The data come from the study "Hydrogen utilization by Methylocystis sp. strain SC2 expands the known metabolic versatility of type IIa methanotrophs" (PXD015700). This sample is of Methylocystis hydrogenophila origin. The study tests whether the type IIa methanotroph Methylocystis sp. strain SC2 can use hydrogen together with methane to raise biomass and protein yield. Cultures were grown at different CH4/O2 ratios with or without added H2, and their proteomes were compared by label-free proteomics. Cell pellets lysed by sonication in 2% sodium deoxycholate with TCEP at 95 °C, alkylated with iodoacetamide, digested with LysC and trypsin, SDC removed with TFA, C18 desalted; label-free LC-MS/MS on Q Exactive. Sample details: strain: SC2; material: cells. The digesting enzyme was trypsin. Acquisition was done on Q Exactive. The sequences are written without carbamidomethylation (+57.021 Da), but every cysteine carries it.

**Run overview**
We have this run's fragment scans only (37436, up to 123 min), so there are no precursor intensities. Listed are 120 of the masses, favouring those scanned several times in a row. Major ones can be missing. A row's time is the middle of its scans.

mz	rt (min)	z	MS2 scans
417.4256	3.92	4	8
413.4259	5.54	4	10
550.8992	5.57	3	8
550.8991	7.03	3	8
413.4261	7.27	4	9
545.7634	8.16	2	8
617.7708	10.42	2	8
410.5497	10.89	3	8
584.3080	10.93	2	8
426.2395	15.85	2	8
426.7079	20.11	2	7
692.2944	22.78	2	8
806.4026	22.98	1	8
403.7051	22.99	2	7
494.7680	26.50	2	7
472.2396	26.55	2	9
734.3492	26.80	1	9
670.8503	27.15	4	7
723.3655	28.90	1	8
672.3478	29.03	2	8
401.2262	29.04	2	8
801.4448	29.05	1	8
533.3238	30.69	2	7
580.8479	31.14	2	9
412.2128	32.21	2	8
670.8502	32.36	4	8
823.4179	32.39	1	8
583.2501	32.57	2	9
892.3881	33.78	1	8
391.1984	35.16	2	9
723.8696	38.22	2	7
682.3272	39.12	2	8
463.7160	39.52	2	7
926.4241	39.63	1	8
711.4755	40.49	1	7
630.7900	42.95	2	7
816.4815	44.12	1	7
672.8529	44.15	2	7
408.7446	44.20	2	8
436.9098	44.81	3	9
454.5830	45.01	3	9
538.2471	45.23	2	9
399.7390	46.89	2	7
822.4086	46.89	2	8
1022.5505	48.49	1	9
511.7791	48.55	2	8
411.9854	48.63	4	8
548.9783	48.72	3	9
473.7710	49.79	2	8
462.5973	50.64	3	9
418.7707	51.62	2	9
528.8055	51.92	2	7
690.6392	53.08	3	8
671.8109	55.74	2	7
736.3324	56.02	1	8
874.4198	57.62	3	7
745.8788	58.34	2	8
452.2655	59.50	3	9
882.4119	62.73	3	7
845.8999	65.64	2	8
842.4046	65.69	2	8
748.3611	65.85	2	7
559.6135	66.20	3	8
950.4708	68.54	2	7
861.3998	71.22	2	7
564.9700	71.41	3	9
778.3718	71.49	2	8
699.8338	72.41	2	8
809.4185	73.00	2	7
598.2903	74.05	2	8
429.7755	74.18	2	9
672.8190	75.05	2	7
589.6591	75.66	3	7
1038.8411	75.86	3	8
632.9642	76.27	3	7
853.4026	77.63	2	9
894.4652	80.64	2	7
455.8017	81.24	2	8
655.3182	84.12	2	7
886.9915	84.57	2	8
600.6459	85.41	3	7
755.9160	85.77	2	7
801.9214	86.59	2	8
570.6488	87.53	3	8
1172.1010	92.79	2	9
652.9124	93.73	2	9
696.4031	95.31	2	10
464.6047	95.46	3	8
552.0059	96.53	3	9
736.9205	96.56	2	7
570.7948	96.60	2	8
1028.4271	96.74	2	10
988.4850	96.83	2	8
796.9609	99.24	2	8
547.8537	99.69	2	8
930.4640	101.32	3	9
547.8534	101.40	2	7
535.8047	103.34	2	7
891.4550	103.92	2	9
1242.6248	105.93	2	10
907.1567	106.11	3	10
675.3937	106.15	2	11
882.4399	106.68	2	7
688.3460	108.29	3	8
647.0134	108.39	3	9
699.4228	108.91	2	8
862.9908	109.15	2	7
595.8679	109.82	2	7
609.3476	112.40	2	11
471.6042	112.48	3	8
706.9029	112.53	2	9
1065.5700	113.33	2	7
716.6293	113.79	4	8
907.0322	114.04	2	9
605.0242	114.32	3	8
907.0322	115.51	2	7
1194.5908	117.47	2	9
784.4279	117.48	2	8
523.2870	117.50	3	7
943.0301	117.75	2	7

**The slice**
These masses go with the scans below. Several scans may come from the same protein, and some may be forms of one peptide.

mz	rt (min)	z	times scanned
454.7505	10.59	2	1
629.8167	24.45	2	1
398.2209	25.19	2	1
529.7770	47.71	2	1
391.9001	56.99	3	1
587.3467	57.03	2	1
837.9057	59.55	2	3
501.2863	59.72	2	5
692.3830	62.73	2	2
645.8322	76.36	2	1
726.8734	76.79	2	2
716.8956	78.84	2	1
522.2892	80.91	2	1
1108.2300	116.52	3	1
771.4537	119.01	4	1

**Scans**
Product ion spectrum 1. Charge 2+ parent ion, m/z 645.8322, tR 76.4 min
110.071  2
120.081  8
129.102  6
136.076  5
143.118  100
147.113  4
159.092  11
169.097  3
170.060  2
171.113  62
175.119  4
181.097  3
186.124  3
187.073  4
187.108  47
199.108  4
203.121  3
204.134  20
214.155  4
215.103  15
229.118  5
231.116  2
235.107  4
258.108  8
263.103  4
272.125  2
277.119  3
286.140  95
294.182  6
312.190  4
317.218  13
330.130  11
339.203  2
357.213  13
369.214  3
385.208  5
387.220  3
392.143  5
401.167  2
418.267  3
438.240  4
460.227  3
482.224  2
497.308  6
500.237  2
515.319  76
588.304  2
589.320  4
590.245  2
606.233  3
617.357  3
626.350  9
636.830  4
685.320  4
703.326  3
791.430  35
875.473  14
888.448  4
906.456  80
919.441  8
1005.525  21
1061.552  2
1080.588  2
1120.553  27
Proposed peptide: GLDVDFEPTLGK
Conf.: firm
Fragment assignments: 143.118 = a2; 286.140 = b3; 906.456 = y8; 515.319 = y5; 171.113 = b2; 187.108 = y2-NH3; 791.430 = y7; 1120.553 = y10; 1005.525 = y9; 204.134 = y2; 215.103 = int. DV; 357.213 = a4; 317.218 = y3; 330.130 = int. DVD; 626.350 = y6-H2O; 120.081 = F immonium; 497.308 = y5-H2O; 294.182 = int. PTL-H2O; 129.102 = y1-H2O; 229.118 = int. LD; 392.143 = int. DFE; 385.208 = b4; 263.103 = int. DF; 147.113 = y1; 636.830 = prec-H2O 2+; 199.108 = int. PT; 888.448 = y8-H2O; 312.190 = int. PTL; 235.107 = int. DF-CO; 181.097 = int. PT-H2O; 369.214 = int. PTLG; 418.267 = y4; 277.119 = int. FE; 186.124 = y2-H2O; 500.237 = b5; 482.224 = b5-H2O

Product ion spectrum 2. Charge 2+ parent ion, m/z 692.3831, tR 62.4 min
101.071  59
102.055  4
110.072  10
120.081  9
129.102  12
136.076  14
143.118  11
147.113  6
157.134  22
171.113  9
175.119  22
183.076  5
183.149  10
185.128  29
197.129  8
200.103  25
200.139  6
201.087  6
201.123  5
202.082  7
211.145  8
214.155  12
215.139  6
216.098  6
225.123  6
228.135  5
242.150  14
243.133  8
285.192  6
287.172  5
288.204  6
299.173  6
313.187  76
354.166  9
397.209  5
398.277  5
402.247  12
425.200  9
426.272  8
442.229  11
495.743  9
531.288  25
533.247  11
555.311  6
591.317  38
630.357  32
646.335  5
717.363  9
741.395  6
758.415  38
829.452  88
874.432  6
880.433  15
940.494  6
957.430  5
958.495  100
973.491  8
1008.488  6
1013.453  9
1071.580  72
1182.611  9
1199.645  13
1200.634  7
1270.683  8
Proposed peptide: LAQLEAQVENLR
Conf.: firm
Fragment assignments: 958.495 = y8; 829.452 = y7; 313.187 = b3; 1071.580 = y9; 101.071 = Q immonium; 591.317 = y10-H2O 2+; 758.415 = y6; 630.357 = y5; 185.128 = b2; 531.288 = y4; 200.103 = int. AQ; 157.134 = a2; 175.119 = y1; 242.150 = int. QL; 1199.645 = y10; 402.247 = y3; 214.155 = int. QL-CO; 442.229 = int. AQLE; 1182.611 = y10-NH3; 243.133 = int. LE; 1270.683 = y11; 426.272 = b4; 201.087 = int. EA; 299.173 = int. AQV; 225.123 = int. LE-H2O; 200.139 = int. QV-CO; 555.311 = b5; 741.395 = y6-NH3; 288.204 = y2; 215.139 = int. LE-CO; 285.192 = a3; 398.277 = a4; 228.135 = int. QV; 183.076 = int. EA-H2O; 102.055 = E immonium

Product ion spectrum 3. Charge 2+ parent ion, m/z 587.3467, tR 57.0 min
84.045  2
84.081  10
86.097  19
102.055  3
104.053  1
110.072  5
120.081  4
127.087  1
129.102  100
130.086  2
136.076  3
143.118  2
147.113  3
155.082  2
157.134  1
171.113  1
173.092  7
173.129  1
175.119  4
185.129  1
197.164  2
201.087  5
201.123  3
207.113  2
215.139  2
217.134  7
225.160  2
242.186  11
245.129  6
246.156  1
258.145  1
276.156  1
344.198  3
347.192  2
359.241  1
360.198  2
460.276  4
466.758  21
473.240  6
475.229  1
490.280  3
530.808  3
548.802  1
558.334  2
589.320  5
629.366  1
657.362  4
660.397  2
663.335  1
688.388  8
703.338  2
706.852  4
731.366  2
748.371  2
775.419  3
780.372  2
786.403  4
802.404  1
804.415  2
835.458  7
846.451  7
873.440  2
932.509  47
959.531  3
Proposed peptide: LKPFVELAEK
Conf.: firm
Fragment assignments: 129.102 = y1-H2O; 932.509 = y8; 466.758 = y8 2+; 86.097 = L/I immonium; 242.186 = b2; 84.081 = K-NH3 immonium; 688.388 = y6; 835.458 = y7; 473.240 = int. PFVE; 589.320 = y5; 460.276 = y4; 657.362 = int. PFVELA; 120.081 = F immonium; 344.198 = int. PFV; 147.113 = y1; 102.055 = E immonium; 530.808 = y9 2+; 225.160 = b2-NH3; 347.192 = y3; 84.045 = E-H2O immonium; 130.086 = y1-NH3; 258.145 = y2-H2O; 276.156 = y2

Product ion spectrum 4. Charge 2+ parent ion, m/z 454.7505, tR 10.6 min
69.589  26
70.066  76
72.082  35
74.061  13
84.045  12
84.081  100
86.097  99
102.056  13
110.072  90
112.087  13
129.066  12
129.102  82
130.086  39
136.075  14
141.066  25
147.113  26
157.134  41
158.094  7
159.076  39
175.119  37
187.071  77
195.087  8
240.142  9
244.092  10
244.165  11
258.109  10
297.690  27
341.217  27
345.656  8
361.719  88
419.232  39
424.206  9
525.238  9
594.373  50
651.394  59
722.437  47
Proposed peptide: unknown

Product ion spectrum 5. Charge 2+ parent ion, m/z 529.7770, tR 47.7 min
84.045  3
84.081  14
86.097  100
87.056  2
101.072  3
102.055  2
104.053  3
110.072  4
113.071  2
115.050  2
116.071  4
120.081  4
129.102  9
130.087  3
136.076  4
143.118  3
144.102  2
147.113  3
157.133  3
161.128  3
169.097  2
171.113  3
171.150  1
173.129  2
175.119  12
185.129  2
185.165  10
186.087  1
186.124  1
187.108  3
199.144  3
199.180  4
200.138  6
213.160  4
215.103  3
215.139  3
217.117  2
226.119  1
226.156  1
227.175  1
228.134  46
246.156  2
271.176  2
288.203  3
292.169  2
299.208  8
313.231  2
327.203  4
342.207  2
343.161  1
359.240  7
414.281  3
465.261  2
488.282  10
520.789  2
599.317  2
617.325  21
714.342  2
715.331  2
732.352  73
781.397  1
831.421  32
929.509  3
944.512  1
Proposed peptide: GGLVDEEALR
Conf.: firm
Fragment assignments: 86.097 = L/I immonium; 732.352 = y6; 228.134 = b3; 831.421 = y7; 617.325 = y5; 175.119 = y1; 488.282 = y4; 185.165 = int. LV-CO; 299.208 = a4; 359.240 = y3; 200.138 = a3; 213.160 = int. LV; 327.203 = b4; 288.203 = y2; 157.133 = int. AL-CO; 84.045 = E-H2O immonium; 215.103 = int. VD; 143.118 = int. GL-CO; 187.108 = int. VD-CO; 171.113 = int. GL; 185.129 = int. AL; 87.056 = a2; 715.331 = y6-NH3; 115.050 = b2; 102.055 = E immonium; 714.342 = y6-H2O; 599.317 = y5-H2O; 271.176 = y2-NH3; 944.512 = y8

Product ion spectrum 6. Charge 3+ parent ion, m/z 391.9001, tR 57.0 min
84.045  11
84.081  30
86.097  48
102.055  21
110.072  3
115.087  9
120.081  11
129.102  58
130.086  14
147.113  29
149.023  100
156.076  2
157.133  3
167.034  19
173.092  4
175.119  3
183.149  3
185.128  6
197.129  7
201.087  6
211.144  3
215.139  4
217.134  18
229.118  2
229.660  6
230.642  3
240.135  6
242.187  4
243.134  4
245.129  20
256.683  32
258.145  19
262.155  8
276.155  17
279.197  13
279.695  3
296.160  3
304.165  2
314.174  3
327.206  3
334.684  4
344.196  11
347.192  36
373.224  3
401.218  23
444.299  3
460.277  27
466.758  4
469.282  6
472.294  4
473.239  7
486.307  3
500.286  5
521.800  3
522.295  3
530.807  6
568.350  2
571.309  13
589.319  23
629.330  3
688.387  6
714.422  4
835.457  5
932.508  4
Same neutral mass as scan 3, in a different charge state and at about the same time. Shared peaks include scan 3's y3, y4, y5, y6, y7, y8, y8 2+ and y9 2+.
Proposed peptide: LKPFVELAEK
Conf.: firm
Fragment assignments: 129.102 = y1-H2O; 86.097 = L/I immonium; 347.192 = y3; 84.081 = K-NH3 immonium; 147.113 = y1; 460.277 = y4; 589.319 = y5; 102.055 = E immonium; 258.145 = y2-H2O; 276.155 = y2; 130.086 = y1-NH3; 571.309 = y5-H2O; 120.081 = F immonium; 84.045 = E-H2O immonium; 344.196 = int. PFV; 473.239 = int. PFVE; 688.387 = y6; 530.807 = y9 2+; 469.282 = b4-NH3; 835.457 = y7; 466.758 = y8 2+; 242.187 = b2; 932.508 = y8; 472.294 = int. KPFV; 714.422 = b6; 314.174 = int. ELA; 521.800 = y9-H2O 2+; 373.224 = int. KPF; 486.307 = b4; 230.642 = y4 2+; 522.295 = y9-NH3 2+; 296.160 = int. ELA-H2O; 568.350 = b5-NH3

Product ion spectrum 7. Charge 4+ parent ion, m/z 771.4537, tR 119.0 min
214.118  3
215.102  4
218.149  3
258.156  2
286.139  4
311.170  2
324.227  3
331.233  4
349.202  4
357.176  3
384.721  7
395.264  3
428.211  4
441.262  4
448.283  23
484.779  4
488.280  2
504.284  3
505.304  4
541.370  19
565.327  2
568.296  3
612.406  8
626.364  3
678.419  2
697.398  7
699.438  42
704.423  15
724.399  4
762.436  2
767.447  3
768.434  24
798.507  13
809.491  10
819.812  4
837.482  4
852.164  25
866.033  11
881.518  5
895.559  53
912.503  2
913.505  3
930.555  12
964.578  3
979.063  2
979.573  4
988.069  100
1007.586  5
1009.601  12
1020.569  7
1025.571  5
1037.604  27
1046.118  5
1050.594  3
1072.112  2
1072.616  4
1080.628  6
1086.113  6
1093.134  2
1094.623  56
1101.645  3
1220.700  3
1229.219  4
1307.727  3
Proposed peptide: TRPISAAAISGLLRPILEDVNPVSAPILAK
Conf.: firm
Fragment assignments: 988.069 = b19 2+; 1094.623 = b21 2+; 895.559 = y9; 699.438 = y7; 1037.604 = b20 2+; 768.434 = b8; 448.283 = y9 2+; 541.370 = y5; 704.423 = b14 2+; 798.507 = y8; 1009.601 = y10; 930.555 = b18 2+; 866.033 = b17 2+; 809.491 = b16 2+; 612.406 = y6; 384.721 = b8 2+; 697.398 = b7; 1086.113 = b21-NH3 2+; 881.518 = b9; 1025.571 = b11; 349.202 = b7 2+; 441.262 = b9 2+; 331.233 = y3; 215.102 = int. DV; 505.304 = y10 2+; 1229.219 = y24 2+; 819.812 = y24 3+; 484.779 = b10 2+; 979.573 = b29 3+; 214.118 = int. VN; 568.296 = int. PILED; 324.227 = int. PIL; 626.364 = b6; 218.149 = y2; 1101.645 = y21 2+; 1220.700 = y24-NH3 2+; 504.284 = b11-H2O 2+; 395.264 = int. APIL; 311.170 = int. VNP; 1093.134 = y21-NH3 2+; 762.436 = b22 3+; 979.063 = b19-H2O 2+; 258.156 = b2

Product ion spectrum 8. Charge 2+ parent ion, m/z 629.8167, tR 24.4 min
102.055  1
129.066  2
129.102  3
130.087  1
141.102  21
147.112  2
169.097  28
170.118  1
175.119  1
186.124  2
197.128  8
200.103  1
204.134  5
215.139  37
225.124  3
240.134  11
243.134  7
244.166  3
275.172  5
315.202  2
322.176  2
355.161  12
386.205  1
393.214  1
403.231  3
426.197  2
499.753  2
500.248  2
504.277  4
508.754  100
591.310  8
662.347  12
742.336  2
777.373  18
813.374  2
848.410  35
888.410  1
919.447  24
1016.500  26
Proposed peptide: EIPAADASTQAGK
Conf.: firm
Fragment assignments: 508.754 = y11 2+; 215.139 = a2; 848.410 = y9; 169.097 = int. PA; 1016.500 = y11; 919.447 = y10; 141.102 = int. PA-CO; 777.373 = y8; 662.347 = y7; 355.161 = int. PAAD; 240.134 = int. PAA; 591.310 = y6; 243.134 = b2; 275.172 = y3; 204.134 = y2; 504.277 = y5; 129.102 = y1-H2O; 225.124 = b2-H2O; 403.231 = y4; 426.197 = int. PAADA; 147.112 = y1; 499.753 = y11-H2O 2+; 322.176 = b3-H2O; 129.066 = int. AG; 186.124 = y2-H2O; 386.205 = y4-NH3; 102.055 = a1; 393.214 = b4-H2O; 200.103 = int. QA; 130.087 = y1-NH3

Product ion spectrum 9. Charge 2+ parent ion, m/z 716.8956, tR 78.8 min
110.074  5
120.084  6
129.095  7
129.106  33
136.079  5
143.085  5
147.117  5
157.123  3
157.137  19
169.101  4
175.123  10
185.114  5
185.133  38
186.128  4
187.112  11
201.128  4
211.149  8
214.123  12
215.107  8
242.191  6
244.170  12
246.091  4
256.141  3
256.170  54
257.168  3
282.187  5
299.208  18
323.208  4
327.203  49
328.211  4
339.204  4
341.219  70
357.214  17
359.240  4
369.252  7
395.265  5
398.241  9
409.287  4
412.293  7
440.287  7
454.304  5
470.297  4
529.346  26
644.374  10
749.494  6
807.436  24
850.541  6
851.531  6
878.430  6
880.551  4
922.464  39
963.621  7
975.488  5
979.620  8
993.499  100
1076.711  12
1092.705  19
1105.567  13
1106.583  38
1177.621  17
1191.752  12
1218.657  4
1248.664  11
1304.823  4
Proposed peptide: LAAAIADYDGLAIR
Conf.: firm
Fragment assignments: 993.499 = y9; 327.203 = b4; 922.464 = y8; 1106.583 = y10; 529.346 = y5; 807.436 = y7; 299.208 = a4; 1177.621 = y11; 1248.664 = y12; 644.374 = y6; 412.293 = a5; 440.287 = b5; 975.488 = y9-H2O; 359.240 = y3

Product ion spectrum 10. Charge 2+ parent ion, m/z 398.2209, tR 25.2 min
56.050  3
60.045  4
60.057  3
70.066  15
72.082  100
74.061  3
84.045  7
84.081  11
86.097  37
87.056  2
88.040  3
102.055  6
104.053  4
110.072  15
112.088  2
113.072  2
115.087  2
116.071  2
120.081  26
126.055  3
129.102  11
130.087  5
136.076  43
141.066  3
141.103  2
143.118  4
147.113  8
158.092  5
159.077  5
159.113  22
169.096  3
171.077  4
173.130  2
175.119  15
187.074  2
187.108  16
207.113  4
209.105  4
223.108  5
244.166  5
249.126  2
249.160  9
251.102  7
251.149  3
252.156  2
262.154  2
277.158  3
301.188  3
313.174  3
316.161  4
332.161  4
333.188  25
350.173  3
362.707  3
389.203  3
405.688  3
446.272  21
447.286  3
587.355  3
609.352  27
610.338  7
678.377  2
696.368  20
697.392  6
Proposed peptide: VSYIASR
Conf.: firm
Fragment assignments: 72.082 = V immonium; 136.076 = Y immonium; 86.097 = L/I immonium; 333.188 = y3; 159.113 = a2; 446.272 = y4; 696.368 = y6; 187.108 = b2; 175.119 = y1; 251.102 = int. SY; 223.108 = int. SY-CO; 158.092 = y1-NH3; 159.077 = int. AS; 332.161 = b3-H2O; 60.045 = S immonium; 316.161 = y3-NH3; 350.173 = b3; 141.066 = int. AS-H2O; 169.096 = b2-H2O; 112.088 = R-NH3 immonium; 262.154 = y2

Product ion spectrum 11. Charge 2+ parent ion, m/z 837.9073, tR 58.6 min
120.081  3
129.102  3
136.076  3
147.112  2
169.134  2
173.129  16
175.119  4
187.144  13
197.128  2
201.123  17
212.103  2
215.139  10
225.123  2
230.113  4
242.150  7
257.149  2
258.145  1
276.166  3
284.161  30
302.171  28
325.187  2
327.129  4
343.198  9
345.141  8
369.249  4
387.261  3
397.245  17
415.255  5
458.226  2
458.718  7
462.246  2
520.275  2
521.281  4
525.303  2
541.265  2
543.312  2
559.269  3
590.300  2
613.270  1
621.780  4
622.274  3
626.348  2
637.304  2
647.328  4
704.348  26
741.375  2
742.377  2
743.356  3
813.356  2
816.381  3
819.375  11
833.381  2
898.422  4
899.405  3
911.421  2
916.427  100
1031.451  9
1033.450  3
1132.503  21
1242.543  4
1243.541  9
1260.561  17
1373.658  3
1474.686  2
Proposed peptide: unassigned

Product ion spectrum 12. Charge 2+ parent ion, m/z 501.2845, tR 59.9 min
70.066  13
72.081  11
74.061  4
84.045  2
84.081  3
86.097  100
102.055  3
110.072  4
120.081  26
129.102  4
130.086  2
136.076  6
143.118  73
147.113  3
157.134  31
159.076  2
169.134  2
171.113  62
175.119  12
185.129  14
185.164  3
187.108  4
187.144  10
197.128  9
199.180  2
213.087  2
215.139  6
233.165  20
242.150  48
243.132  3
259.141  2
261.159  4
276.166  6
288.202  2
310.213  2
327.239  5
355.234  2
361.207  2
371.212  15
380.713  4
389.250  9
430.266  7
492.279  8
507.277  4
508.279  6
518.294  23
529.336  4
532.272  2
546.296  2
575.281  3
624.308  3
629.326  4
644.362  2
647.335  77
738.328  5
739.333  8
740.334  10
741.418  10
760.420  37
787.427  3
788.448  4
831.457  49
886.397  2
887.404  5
Proposed peptide: GLAIEEITR
Conf.: firm
Fragment assignments: 86.097 = L/I immonium; 647.335 = y5; 143.118 = a2; 171.113 = b2; 831.457 = y7; 242.150 = b3; 760.420 = y6; 157.134 = int. LA-CO; 518.294 = y4; 185.129 = int. LA; 175.119 = y1; 187.144 = int. IT-CO; 197.128 = int. IT-H2O; 389.250 = y3; 492.279 = prec-H2O 2+; 276.166 = y2; 215.139 = int. IT; 327.239 = a4; 380.713 = y6 2+; 74.061 = T immonium; 629.326 = y5-H2O; 243.132 = int. IE; 102.055 = E immonium; 355.234 = b4; 259.141 = y2-NH3; 84.045 = E-H2O immonium
Probable co-eluting peptide: IFPDVPVSK (2+), giving 147.113 = y1; 261.159 = b2; 430.266 = y4; 529.336 = y5; 644.362 = y6; 741.418 = y7

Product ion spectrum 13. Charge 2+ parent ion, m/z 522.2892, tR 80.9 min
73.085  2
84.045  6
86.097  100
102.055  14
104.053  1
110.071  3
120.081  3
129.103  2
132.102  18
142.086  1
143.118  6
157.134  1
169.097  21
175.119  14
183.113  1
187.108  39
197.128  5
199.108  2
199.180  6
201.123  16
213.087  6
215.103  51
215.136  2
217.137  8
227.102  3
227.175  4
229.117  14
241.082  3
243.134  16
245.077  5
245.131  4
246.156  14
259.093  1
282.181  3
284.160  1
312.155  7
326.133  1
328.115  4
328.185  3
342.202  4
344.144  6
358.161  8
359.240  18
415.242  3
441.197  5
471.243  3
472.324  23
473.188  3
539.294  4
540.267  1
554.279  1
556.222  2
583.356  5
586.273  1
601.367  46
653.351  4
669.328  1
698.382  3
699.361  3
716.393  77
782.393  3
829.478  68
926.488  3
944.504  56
Proposed peptide: VDLDELLAR
Conf.: firm
Fragment assignments: 86.097 = L/I immonium; 716.393 = y6; 829.478 = y7; 944.504 = y8; 215.103 = b2; 601.367 = y5; 187.108 = a2; 472.324 = y4; 359.240 = y3; 201.123 = int. DL-CO; 243.134 = int. EL; 175.119 = y1; 102.055 = E immonium; 229.117 = int. DL; 246.156 = y2; 358.161 = int. LDE; 199.180 = int. LL-CO; 344.144 = int. DLD; 84.045 = E-H2O immonium; 245.077 = int. DE; 583.356 = y5-H2O; 227.175 = int. LL; 698.382 = y6-H2O; 926.488 = y8-H2O; 328.185 = b3; 471.243 = int. LDEL; 415.242 = y7 2+; 699.361 = y6-NH3; 473.188 = int. DLDE

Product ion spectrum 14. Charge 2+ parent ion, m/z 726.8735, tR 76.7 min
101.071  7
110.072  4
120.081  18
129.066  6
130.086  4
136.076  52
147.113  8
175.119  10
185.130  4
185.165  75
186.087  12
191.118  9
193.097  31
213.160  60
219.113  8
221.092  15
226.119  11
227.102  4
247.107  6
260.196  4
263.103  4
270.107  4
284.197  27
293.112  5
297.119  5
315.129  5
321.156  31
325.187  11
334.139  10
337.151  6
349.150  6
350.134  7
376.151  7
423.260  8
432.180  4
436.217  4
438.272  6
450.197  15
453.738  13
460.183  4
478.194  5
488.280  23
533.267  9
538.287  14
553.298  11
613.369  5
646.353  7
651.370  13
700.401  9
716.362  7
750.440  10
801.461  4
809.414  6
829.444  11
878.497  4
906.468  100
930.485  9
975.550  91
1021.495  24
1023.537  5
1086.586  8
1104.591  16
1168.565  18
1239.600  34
Proposed peptide: VIAFDPYLTQER selected as M+1
Conf.: good
Fragment assignments: 906.468 = y7; 185.165 = a2; 213.160 = b2; 136.076 = Y immonium; 1239.600 = y10; 284.197 = b3; 1021.495 = y8; 120.081 = F immonium; 1168.565 = y9; 453.738 = y7 2+; 175.119 = y1; 334.139 = int. AFD; 191.118 = int. AF-CO; 533.267 = y4; 219.113 = int. AF; 101.071 = Q immonium; 646.353 = y5; 376.151 = int. DPY; 809.414 = y6; 185.130 = int. IA; 263.103 = int. FD

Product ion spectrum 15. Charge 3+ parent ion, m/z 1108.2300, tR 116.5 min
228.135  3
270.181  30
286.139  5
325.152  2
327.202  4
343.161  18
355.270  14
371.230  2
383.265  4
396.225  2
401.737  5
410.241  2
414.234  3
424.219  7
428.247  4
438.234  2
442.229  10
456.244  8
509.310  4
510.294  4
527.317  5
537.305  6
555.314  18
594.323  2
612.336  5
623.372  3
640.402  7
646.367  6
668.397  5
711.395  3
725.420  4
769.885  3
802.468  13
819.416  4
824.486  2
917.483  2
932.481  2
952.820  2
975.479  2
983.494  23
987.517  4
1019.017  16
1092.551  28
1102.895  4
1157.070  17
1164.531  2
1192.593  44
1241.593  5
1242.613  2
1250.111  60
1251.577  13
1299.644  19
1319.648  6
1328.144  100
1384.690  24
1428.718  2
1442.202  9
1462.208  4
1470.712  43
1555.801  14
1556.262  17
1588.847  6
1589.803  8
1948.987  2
Proposed peptide: IVGIGDIGVDAEFAPSMIYLTNEDRPGFIGR
Conf.: firm
Fragment assignments: 1328.144 = y24 2+; 1250.111 = y22 2+; 1192.593 = y21 2+; 1470.712 = y27 2+; 270.181 = b3; 1092.551 = y19 2+; 1384.690 = y25 2+; 983.494 = y17 2+; 1299.644 = y23 2+; 343.161 = int. GIGD; 555.314 = b6; 1157.070 = y20 2+; 1019.017 = y18 2+; 355.270 = a4; 802.468 = y7; 1442.202 = y26 2+; 640.402 = a7; 537.305 = b6-H2O; 646.367 = y6; 401.737 = y7 2+; 527.317 = a6; 286.139 = int. IGD; 668.397 = b7; 1241.593 = y22-NH3 2+; 383.265 = b4; 327.202 = int. VGIG; 1462.208 = y27-NH3 2+; 725.420 = b8; 228.135 = int. GIG; 824.486 = b9; 1948.987 = b19

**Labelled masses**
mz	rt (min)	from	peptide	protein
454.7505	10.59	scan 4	no label	-
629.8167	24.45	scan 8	EIPAADASTQAGK	D-3-phosphoglycerate dehydrogenase (A0A3G8M8E8)
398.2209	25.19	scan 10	VSYIASR	HlyD family efflux transporter periplasmic adaptor subunit (A0A3G8M4K4)
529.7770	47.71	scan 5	GGLVDEEALR	D-3-phosphoglycerate dehydrogenase (A0A3G8M8E8)
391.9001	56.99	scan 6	LKPFVELAEK	D-3-phosphoglycerate dehydrogenase (A0A3G8M8E8)
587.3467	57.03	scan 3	LKPFVELAEK	D-3-phosphoglycerate dehydrogenase (A0A3G8M8E8)
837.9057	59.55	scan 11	no label	-
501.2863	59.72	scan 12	GLAIEEITR	D-3-phosphoglycerate dehydrogenase (A0A3G8M8E8)
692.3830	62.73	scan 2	LAQLEAQVENLR	HlyD family efflux transporter periplasmic adaptor subunit (A0A3G8M4K4)
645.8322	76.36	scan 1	GLDVDFEPTLGK	D-3-phosphoglycerate dehydrogenase (A0A3G8M8E8)
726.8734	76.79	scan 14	VIAFDPYLTQER selected as M+1	D-3-phosphoglycerate dehydrogenase (A0A3G8M8E8)
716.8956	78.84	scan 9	LAAAIADYDGLAIR	D-3-phosphoglycerate dehydrogenase (A0A3G8M8E8)
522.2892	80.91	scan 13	VDLDELLAR	D-3-phosphoglycerate dehydrogenase (A0A3G8M8E8)
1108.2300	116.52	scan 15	IVGIGDIGVDAEFAPSMIYLTNEDRPGFIGR	D-3-phosphoglycerate dehydrogenase (A0A3G8M8E8)
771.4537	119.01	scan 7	TRPISAAAISGLLRPILEDVNPVSAPILAK	D-3-phosphoglycerate dehydrogenase (A0A3G8M8E8)

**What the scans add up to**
- Scans 1, 3, 5, 6, 7, 8, 9, 12, 13, 14 and 15: 10 peptides of D-3-phosphoglycerate dehydrogenase (EHO51_13175, A0A3G8M8E8, Methylocystis rosea). These scans cover residues 23-34, 39-52, 118-130, 169-180, 189-197, 235-244, 327-336, 365-394, 397-405 and 440-470 of its 528 residues.
- Scans 2 and 10: 2 peptides of HlyD family efflux transporter periplasmic adaptor subunit (EHO51_09245, A0A3G8M4K4, Methylocystis rosea). These scans cover residues 86-97 and 272-278 of its 329 residues.